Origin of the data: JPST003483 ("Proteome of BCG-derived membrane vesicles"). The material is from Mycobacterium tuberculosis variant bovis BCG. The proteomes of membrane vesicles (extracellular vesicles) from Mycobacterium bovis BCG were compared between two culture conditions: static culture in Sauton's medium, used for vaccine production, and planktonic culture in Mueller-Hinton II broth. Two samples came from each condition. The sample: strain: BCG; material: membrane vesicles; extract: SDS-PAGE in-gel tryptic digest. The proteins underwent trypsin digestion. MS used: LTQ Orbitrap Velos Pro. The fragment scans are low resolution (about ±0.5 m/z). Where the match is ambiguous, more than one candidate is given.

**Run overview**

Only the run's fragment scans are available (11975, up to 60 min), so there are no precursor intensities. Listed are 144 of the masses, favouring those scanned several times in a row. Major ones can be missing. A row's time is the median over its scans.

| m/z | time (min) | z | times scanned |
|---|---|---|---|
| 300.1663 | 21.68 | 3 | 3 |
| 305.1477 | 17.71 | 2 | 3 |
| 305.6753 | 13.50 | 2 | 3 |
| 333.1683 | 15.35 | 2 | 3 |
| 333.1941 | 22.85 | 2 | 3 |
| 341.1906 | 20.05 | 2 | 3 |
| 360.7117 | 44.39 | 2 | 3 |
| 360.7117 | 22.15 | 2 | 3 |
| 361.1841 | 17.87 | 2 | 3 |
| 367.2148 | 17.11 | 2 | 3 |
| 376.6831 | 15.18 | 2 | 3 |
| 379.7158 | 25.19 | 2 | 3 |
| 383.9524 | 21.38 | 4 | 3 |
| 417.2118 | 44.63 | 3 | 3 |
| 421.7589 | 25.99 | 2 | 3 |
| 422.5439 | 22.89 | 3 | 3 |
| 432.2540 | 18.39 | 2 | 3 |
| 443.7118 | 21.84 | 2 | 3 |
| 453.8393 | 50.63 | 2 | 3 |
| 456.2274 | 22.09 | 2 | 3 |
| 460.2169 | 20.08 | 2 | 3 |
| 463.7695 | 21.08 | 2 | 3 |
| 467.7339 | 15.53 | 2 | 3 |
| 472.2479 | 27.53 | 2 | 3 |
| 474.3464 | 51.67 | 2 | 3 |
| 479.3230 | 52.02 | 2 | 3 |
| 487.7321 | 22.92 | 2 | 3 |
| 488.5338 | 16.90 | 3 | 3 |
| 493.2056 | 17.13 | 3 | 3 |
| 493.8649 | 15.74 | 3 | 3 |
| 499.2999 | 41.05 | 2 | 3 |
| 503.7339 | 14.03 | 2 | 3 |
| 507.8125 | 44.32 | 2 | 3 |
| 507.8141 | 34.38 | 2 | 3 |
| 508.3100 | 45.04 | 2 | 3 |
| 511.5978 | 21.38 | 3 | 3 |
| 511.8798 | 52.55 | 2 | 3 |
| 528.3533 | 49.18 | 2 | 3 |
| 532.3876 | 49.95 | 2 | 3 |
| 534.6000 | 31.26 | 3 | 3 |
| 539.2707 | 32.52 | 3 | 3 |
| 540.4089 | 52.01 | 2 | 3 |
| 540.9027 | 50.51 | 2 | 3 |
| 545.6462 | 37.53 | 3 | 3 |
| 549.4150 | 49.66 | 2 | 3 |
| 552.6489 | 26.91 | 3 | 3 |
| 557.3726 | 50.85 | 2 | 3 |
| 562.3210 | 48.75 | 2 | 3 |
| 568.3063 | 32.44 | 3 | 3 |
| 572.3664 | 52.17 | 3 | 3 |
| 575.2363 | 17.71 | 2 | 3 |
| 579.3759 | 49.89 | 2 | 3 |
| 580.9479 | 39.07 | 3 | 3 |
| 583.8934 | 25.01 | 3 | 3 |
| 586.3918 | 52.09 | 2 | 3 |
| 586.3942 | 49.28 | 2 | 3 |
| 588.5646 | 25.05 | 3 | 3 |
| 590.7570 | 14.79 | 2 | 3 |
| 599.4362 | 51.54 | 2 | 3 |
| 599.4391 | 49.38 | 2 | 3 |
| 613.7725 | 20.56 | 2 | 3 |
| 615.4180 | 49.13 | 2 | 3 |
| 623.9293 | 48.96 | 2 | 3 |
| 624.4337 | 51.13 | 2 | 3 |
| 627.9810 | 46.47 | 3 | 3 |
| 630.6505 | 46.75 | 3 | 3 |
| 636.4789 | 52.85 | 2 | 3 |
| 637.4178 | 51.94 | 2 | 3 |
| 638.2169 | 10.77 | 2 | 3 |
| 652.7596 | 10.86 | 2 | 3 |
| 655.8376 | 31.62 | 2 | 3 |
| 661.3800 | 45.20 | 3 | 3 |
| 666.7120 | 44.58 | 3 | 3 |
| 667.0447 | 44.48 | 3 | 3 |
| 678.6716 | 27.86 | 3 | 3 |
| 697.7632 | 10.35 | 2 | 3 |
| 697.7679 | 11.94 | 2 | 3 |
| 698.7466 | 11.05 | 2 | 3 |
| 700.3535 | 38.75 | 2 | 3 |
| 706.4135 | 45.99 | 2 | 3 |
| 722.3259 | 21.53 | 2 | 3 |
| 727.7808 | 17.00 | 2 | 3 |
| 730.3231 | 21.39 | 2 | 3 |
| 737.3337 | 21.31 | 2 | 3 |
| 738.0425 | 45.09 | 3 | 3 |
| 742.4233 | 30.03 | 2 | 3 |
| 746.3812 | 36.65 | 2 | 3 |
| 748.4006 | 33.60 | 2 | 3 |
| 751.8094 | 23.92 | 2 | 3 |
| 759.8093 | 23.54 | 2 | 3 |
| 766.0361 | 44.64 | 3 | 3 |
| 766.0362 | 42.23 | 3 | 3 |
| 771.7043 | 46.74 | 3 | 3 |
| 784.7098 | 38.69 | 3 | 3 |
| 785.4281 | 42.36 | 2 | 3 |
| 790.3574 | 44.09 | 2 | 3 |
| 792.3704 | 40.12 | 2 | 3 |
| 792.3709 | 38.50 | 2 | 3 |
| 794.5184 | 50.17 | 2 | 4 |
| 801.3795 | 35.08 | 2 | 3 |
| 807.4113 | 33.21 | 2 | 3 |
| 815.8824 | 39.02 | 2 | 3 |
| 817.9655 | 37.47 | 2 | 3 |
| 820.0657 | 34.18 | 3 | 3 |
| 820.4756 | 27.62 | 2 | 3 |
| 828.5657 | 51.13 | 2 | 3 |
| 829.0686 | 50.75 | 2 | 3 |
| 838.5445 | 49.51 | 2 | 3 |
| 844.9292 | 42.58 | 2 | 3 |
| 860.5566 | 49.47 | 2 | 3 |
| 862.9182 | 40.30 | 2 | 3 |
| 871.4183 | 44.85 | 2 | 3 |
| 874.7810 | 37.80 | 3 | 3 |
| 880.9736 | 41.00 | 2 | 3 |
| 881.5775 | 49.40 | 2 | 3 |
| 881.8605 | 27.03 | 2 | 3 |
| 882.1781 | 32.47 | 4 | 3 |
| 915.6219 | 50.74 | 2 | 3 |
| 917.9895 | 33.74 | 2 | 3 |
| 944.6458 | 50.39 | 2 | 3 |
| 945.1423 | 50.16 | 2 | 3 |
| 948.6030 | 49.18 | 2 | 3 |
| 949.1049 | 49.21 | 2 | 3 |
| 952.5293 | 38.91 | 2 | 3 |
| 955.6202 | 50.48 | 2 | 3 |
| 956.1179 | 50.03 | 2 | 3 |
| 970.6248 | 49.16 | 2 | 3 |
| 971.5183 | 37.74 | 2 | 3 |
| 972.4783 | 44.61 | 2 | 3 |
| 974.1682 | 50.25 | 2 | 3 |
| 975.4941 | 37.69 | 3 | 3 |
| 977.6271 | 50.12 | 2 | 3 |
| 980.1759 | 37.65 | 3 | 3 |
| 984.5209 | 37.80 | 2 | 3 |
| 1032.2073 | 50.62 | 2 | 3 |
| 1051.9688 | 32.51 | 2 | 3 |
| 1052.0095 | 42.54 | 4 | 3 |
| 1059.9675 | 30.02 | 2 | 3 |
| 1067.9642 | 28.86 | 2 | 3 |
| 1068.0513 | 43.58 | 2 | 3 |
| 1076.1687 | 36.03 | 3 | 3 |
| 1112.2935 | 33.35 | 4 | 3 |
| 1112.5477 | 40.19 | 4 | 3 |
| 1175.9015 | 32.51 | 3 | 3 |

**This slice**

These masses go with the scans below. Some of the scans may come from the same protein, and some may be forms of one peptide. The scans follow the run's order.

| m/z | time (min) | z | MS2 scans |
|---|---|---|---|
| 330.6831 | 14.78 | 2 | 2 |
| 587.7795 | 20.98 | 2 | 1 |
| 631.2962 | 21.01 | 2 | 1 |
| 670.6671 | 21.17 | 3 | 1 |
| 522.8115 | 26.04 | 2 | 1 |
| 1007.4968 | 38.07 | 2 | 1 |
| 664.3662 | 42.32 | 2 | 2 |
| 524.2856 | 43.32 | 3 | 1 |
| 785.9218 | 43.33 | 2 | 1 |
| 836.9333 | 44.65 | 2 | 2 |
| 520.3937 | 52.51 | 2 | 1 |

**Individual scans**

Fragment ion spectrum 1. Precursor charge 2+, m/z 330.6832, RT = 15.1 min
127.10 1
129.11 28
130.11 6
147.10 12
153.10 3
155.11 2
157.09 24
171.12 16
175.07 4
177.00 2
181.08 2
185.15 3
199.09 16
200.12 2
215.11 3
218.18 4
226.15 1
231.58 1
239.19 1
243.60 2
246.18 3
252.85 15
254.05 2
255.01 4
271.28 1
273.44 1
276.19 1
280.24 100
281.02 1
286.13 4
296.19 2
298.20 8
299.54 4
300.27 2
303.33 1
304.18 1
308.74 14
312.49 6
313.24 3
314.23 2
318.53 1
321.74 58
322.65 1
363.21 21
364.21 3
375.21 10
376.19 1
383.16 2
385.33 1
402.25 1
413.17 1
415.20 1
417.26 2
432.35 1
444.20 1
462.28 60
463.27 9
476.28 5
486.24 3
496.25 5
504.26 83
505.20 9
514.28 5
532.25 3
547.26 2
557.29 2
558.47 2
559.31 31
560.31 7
Proposed peptides: no reliable match

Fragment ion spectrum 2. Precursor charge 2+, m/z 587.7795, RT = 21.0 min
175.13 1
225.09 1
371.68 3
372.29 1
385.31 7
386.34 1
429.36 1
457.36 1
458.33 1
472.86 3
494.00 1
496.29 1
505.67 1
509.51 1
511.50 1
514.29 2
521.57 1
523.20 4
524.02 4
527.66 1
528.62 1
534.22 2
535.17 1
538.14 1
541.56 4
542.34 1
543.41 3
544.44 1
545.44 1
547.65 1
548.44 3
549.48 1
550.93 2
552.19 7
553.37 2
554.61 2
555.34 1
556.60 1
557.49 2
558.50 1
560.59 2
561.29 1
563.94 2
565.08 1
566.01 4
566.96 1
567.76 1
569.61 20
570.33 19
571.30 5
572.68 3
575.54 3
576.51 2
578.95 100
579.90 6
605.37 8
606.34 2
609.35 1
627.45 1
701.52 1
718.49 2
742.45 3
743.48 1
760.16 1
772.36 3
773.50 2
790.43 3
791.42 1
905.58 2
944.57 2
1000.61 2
Proposed peptides:
1. ETSDHGYPIR | high
From: Type 1 encapsulin shell protein (enc, I6WZG6)
Explained peaks: 385.31 (y3), 386.34 (y3 13C), 472.86 (y8^2), 548.44 (y4), 552.19 (b5-H2O), 553.37 (b5-H2O 13C), 570.33 (b5), 571.30 (b5 13C), 578.95 (parent-H2O^2), 605.37 (y5), 606.34 (y5 13C), 742.45 (y6), 743.48 (y6 13C), 772.36 (b7-H2O), 773.50 (b7-H2O 13C), 790.43 (b7), 791.42 (b7 13C), 1000.61 (b9)

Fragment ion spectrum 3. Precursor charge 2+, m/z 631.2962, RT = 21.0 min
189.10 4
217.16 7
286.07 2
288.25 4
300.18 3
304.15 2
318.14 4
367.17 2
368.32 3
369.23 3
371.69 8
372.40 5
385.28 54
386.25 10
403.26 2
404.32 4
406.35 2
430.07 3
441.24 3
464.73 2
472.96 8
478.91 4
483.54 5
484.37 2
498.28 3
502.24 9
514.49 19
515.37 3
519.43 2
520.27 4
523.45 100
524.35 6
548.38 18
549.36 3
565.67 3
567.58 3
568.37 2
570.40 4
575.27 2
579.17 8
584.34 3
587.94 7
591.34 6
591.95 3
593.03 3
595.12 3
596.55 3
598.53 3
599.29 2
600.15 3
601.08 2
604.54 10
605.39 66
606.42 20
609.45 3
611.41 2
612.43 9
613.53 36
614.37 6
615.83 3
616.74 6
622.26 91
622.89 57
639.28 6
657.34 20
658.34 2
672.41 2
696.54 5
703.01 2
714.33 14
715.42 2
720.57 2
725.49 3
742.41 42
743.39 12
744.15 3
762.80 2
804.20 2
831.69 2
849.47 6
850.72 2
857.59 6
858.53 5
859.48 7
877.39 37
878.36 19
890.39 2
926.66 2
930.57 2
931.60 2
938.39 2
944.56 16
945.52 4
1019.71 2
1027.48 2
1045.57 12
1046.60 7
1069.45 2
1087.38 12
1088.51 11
Relative to scan 2, the neutral mass is about 87.03 Da heavier. Shared peaks include that scan's y3, y4, y5, y6 and y8^2. Moved by the same mass: that scan's b5 to 657.34 (b6 here), b7 to 877.39 (b8 here), b9 to 1087.38 (b10 here).
Proposed peptides:
1. SETSDHGYPIR | high
From: Type 1 encapsulin shell protein (enc, I6WZG6)
Explained peaks: 189.10 (a2), 217.16 (b2), 288.25 (y2), 300.18 (b3-H2O), 318.14 (b3), 368.32 (y3-NH3), 371.69 (y6^2), 385.28 (y3), 386.25 (y3 13C), 472.96 (y8^2), 502.24 (b5-H2O), 514.49 (y9-H2O^2), 520.27 (b5), 523.45 (y9^2), 548.38 (y4), 549.36 (y4 13C), 605.39 (y5), 606.42 (y5 13C), 622.26 (parent-H2O^2), 639.28 (b6-H2O), 657.34 (b6), 658.34 (b6 13C), 714.33 (b7), 715.42 (b7 13C), 725.49 (y6-NH3), 742.41 (y6), 743.39 (y6 13C), 877.39 (b8), 878.36 (b8 13C), 944.56 (y8), 945.52 (y8 13C), 1045.57 (y9), 1046.60 (y9 13C), 1087.38 (b10)

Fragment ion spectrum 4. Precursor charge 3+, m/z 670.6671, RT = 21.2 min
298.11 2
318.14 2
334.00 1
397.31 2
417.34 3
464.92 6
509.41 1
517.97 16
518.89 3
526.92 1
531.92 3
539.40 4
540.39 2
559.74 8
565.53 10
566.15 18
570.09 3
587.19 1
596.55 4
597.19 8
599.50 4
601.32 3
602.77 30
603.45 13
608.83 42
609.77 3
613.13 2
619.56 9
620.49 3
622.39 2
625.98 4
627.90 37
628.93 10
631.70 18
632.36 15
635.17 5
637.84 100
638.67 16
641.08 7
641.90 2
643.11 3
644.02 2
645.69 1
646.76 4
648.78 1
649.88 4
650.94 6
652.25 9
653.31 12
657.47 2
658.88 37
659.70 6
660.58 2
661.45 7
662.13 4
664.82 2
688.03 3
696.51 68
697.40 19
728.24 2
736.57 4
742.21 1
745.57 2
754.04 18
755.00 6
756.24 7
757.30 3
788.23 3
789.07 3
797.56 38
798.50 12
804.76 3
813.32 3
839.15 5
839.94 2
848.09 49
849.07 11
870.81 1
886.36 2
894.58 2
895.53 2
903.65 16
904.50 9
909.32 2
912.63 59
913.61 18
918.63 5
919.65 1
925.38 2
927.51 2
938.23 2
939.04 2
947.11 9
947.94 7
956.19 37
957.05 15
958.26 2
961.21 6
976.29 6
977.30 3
Proposed peptides:
1. VSETSDHGYPIREHLNR | high
From: Type 1 encapsulin shell protein (enc, I6WZG6)
Explained peaks: 298.11 (b3-H2O), 417.34 (b4), 517.97 (y8^2), 539.40 (y4), 540.39 (y4 13C), 599.50 (y9^2), 608.83 (y15^3), 627.90 (y10^2), 637.84 (y16^3), 696.51 (y11^2), 754.04 (y12^2), 756.24 (b7), 757.30 (b7 13C), 797.56 (y13^2), 813.32 (b8), 848.09 (y14^2), 903.65 (y15-H2O^2), 912.63 (y15^2), 947.11 (y16-H2O^2), 956.19 (y16^2), 976.29 (b9), 977.30 (b9 13C)

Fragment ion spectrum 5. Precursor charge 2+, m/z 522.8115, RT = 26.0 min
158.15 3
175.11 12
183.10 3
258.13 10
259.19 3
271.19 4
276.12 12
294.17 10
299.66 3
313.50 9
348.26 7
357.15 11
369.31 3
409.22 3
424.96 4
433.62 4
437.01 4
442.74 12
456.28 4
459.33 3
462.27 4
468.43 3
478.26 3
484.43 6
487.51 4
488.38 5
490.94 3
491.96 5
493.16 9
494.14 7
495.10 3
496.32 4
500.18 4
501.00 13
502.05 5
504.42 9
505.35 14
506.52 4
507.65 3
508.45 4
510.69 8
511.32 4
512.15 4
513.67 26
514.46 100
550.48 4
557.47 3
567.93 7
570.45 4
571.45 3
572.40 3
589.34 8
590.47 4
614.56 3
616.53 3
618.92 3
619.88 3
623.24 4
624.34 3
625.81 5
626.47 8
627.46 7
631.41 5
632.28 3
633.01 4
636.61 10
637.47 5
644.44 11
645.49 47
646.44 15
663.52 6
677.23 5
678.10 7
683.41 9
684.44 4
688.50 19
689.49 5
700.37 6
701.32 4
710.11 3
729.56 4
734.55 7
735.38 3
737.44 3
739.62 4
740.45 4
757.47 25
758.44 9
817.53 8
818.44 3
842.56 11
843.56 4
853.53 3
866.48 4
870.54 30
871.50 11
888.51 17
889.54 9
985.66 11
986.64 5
Proposed peptides:
1. RAEVTSLLR | high
From: Probable cell division protein WhiA (whiA, P9WF45)
Explained peaks: 158.15 (y1-NH3), 175.11 (y1), 271.19 (y2-NH3), 357.15 (b3), 456.28 (b4), 488.38 (y4), 513.67 (parent-H2O^2), 589.34 (y5), 590.47 (y5 13C), 644.44 (b6), 688.50 (y6), 689.49 (y6 13C), 740.45 (b7-NH3), 757.47 (b7), 758.44 (b7 13C), 817.53 (y7), 818.44 (y7 13C), 842.56 (a8), 853.53 (b8-NH3), 870.54 (b8), 888.51 (y8), 889.54 (y8 13C)

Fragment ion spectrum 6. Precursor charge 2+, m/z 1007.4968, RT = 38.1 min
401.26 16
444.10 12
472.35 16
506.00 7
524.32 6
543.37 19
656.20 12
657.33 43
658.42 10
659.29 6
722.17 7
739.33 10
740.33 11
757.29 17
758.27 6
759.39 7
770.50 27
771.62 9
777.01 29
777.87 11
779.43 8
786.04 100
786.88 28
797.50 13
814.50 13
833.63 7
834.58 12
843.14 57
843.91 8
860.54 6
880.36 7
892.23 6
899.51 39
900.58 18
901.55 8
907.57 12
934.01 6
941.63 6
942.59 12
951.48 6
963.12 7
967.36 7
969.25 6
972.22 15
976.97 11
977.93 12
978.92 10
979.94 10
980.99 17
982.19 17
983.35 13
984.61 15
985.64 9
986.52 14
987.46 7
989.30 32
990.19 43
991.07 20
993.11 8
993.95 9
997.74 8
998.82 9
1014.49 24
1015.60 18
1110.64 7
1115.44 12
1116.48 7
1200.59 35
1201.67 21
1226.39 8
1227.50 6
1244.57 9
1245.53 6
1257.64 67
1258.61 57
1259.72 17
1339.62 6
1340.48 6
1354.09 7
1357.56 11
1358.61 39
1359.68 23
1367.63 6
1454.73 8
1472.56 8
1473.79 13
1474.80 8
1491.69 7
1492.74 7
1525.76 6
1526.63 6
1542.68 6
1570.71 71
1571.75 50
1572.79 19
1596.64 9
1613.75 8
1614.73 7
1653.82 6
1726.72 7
Proposed peptides:
1. LSENPDTGWDELNAALLR | high
From: Bifunctional glutamine synthetase adenylyltransferase/adenylyl-removing enzyme (glnE, P9WN27)
Explained peaks: 401.26 (y3), 444.10 (b4), 472.35 (y4), 524.32 (b5-NH3), 543.37 (y5), 656.20 (b6), 657.33 (y6), 658.42 (y6 13C), 739.33 (b7-H2O), 740.33 (b7-NH3), 757.29 (b7), 758.27 (b7 13C), 770.50 (y7), 771.62 (y7 13C), 777.01 (y14-H2O^2), 786.04 (y14^2), 843.14 (y15^2), 899.51 (y8), 900.58 (y8 13C), 907.57 (y16^2), 1014.49 (y9), 1015.60 (y9 13C), 1115.44 (b10), 1116.48 (b10 13C), 1200.59 (y10), 1201.67 (y10 13C), 1226.39 (b11-H2O), 1244.57 (b11), 1245.53 (b11 13C), 1257.64 (y11), 1258.61 (y11 13C), 1339.62 (b12-H2O), 1340.48 (b12-NH3), 1357.56 (b12), 1358.61 (y12), 1359.68 (y12 13C), 1473.79 (y13), 1474.80 (y13 13C), 1542.68 (b14), 1570.71 (y14), 1571.75 (y14 13C), 1596.64 (b15-NH3), 1613.75 (b15), 1614.73 (b15 13C), 1726.72 (b16)

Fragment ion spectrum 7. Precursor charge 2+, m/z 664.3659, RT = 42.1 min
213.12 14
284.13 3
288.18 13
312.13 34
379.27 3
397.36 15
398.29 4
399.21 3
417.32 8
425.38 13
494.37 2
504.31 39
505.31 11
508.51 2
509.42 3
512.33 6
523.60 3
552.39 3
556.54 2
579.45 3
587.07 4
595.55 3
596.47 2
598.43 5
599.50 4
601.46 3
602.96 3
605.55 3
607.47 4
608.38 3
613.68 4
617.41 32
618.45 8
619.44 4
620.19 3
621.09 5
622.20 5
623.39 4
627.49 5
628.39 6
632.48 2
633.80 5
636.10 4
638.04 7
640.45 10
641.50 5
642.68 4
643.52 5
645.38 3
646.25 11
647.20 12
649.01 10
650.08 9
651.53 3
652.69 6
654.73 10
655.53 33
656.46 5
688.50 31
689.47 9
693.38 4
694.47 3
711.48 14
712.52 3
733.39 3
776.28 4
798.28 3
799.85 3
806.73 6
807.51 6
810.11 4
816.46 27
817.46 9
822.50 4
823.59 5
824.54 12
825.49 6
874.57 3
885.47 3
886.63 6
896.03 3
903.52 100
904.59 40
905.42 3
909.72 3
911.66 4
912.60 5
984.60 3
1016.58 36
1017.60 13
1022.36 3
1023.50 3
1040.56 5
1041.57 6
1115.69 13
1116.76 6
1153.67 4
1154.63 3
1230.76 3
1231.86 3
Proposed peptides:
1. PDVISQALSELR | high
From: Type 1 encapsulin shell protein (enc, I6WZG6)
Explained peaks: 213.12 (b2), 284.13 (a3), 288.18 (y2), 312.13 (b3), 397.36 (a4), 417.32 (y3), 425.38 (b4), 494.37 (b5-H2O), 504.31 (y4), 505.31 (y4 13C), 512.33 (b5), 617.41 (y5), 618.45 (y5 13C), 640.45 (b6), 641.50 (b6 13C), 655.53 (parent-H2O^2), 688.50 (y6), 689.47 (y6 13C), 693.38 (b7-H2O), 711.48 (b7), 712.52 (b7 13C), 816.46 (y7), 817.46 (y7 13C), 824.54 (b8), 825.49 (b8 13C), 903.52 (y8), 904.59 (y8 13C), 911.66 (b9), 1016.58 (y9), 1017.60 (y9 13C), 1040.56 (b10), 1115.69 (y10), 1116.76 (y10 13C), 1153.67 (b11), 1154.63 (b11 13C), 1230.76 (y11)

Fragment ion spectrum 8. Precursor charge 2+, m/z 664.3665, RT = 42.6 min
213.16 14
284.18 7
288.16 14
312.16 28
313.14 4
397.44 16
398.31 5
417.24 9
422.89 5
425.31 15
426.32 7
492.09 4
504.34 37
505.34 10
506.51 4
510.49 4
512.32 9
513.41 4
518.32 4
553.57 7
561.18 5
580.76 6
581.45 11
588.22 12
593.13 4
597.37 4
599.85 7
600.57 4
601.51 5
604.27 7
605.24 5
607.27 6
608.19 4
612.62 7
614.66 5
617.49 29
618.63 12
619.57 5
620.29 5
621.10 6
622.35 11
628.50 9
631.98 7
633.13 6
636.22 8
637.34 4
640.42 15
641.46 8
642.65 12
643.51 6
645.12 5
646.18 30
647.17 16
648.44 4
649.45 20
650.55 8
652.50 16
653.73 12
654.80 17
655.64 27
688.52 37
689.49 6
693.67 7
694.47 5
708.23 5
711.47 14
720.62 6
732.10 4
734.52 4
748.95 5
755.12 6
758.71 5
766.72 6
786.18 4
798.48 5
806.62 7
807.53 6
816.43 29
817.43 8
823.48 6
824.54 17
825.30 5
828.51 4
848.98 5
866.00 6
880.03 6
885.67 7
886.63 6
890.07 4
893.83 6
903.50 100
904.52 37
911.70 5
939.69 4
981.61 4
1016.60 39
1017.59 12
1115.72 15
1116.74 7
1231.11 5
Same precursor as scan 7 and at about the same time. Recurring here: that scan's y3, y4, y5, y6, y7, y8, y9 and y10.
Proposed peptides:
1. PDVISQALSELR | high
From: Type 1 encapsulin shell protein (enc, I6WZG6)
Explained peaks: 213.16 (b2), 284.18 (a3), 288.16 (y2), 312.16 (b3), 417.24 (y3), 425.31 (b4), 504.34 (y4), 505.34 (y4 13C), 512.32 (b5), 617.49 (y5), 618.63 (y5 13C), 622.35 (b6-H2O), 640.42 (b6), 641.46 (b6 13C), 655.64 (parent-H2O^2), 688.52 (y6), 689.49 (y6 13C), 711.47 (b7), 798.48 (y7-H2O), 816.43 (y7), 817.43 (y7 13C), 824.54 (b8), 903.50 (y8), 904.52 (y8 13C), 1016.60 (y9), 1017.59 (y9 13C), 1115.72 (y10), 1116.74 (y10 13C)

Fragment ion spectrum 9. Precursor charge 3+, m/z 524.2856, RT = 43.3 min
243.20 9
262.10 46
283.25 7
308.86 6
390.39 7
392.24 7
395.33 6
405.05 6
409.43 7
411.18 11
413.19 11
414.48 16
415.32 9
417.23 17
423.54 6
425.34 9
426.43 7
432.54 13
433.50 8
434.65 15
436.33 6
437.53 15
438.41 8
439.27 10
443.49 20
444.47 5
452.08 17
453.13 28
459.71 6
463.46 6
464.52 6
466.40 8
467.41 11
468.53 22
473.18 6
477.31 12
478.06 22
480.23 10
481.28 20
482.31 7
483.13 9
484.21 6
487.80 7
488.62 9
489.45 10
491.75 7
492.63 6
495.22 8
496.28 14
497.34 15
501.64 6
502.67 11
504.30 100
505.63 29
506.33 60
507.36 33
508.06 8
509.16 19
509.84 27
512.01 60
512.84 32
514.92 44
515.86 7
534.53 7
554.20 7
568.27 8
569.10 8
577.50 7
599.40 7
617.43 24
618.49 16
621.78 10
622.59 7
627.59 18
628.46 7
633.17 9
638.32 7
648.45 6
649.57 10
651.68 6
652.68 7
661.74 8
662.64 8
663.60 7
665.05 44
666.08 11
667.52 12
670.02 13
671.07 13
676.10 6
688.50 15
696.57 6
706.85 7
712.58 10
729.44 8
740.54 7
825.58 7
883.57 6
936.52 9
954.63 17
Against scan 8, the neutral mass is about 243.12 Da heavier. Shared peaks include that scan's y3, y4, y5 and y6. Shifted by that mass: that scan's b6 to 883.57 (b8 here), b7 to 954.63 (b9 here).
Proposed peptides:
1. EIPDVISQ[Deamidated]ALSELR | fairly high
2. EIPDVISQALSELR selected as M+1 | very low
The 1 Da shift has two readings: isotope or deamidation.
From: Type 1 encapsulin shell protein (enc, I6WZG6)
Explained peaks, assuming the first: 243.20 (b2), 409.43 (y7^2), 417.23 (y3), 478.06 (b9^2), 504.30 (y4), 599.40 (y5-H2O), 617.43 (y5), 665.05 (y12^2), 667.52 (b6), 688.50 (y6), 883.57 (b8), 936.52 (b9-H2O), 954.63 (b9)

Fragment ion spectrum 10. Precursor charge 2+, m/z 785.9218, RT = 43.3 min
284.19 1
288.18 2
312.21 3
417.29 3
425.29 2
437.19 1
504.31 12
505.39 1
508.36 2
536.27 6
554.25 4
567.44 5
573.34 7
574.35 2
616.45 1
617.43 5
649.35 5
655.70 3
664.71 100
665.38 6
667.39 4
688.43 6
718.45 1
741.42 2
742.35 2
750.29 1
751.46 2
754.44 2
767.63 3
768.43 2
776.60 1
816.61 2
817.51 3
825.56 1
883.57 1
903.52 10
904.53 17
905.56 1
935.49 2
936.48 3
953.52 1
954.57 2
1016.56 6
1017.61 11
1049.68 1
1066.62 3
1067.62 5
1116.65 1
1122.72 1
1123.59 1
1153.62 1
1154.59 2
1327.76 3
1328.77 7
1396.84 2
Same neutral mass as scan 9, in a different charge state and at about the same time. The peaks in common include scan 9's b6, b9, y3, y4, y5, y6 and y12^2.
Proposed peptides:
1. EIPDVISQ[Deamidated]ALSELR | high
From: Type 1 encapsulin shell protein (enc, I6WZG6)
Explained peaks: 312.21 (a3), 417.29 (y3), 504.31 (y4), 505.39 (y4 13C), 536.27 (b5-H2O), 554.25 (b5), 617.43 (y5), 649.35 (b6-H2O), 664.71 (y12^2), 667.39 (b6), 688.43 (y6), 754.44 (b7), 817.51 (y7), 904.53 (y8), 905.56 (y8 13C), 936.48 (b9-H2O), 954.57 (b9), 1017.61 (y9), 1067.62 (b10), 1154.59 (b11), 1328.77 (y12)

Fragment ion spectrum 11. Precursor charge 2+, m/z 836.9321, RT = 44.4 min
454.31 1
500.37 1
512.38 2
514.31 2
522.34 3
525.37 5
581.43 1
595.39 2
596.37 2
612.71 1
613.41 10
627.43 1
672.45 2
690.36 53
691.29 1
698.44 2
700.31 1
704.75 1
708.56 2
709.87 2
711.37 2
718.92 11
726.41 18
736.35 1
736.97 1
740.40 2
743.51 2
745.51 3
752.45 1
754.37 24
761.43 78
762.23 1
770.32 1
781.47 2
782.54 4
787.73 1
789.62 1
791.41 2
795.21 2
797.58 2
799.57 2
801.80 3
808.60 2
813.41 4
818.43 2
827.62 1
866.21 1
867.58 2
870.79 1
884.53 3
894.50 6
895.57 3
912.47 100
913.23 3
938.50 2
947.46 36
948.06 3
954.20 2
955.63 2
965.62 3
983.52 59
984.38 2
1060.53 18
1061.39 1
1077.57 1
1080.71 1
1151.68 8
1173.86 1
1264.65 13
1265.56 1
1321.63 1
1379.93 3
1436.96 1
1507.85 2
Proposed peptides:
1. LVDGDIIWAPAIDGAF | high
From: Type 1 encapsulin shell protein (enc, I6WZG6)
Explained peaks: 522.34 (y5), 595.39 (b6-H2O), 613.41 (b6), 690.36 (y7), 691.29 (y7 13C), 726.41 (b7), 761.43 (y8), 762.23 (y8 13C), 884.53 (a8), 894.50 (b8-H2O), 895.57 (b8-H2O 13C), 912.47 (b8), 947.46 (y9), 965.62 (b9-H2O), 983.52 (b9), 984.38 (b9 13C), 1060.53 (y10), 1061.39 (y10 13C), 1151.68 (b11), 1264.65 (b12), 1265.56 (b12 13C)

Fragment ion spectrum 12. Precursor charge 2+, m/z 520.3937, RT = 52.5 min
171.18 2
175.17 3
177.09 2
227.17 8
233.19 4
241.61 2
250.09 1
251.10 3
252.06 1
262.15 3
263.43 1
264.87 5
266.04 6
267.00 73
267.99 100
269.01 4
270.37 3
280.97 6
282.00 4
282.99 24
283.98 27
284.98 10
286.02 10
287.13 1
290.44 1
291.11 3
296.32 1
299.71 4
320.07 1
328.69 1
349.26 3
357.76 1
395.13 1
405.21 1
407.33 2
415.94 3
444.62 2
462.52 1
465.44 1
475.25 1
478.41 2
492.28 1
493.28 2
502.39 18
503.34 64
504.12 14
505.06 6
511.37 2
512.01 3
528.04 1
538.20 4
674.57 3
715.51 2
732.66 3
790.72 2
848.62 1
Proposed peptides: none found

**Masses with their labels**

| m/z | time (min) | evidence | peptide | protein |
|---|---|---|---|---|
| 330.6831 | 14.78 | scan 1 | unknown | - |
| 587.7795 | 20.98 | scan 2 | ETSDHGYPIR | enc |
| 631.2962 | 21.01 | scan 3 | SETSDHGYPIR | enc |
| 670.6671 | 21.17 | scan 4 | VSETSDHGYPIREHLNR | enc |
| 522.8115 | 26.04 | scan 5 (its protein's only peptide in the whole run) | RAEVTSLLR | whiA (rests on one peptide) |
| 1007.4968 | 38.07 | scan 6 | LSENPDTGWDELNAALLR | glnE |
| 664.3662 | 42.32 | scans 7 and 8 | PDVISQALSELR | enc |
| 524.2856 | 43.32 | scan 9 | EIPDVISQ[Deamidated]ALSELR | enc |
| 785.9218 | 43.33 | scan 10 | EIPDVISQ[Deamidated]ALSELR | enc |
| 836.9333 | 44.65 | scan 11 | LVDGDIIWAPAIDGAF | enc |
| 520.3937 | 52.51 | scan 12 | unknown | - |

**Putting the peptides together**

- Scans 2, 3, 4, 7, 8, 9, 10 and 11: 6 peptides of Type 1 encapsulin shell protein (enc, I6WZG6). These scans cover residues 148-161 and 181-213 of its 265 residues.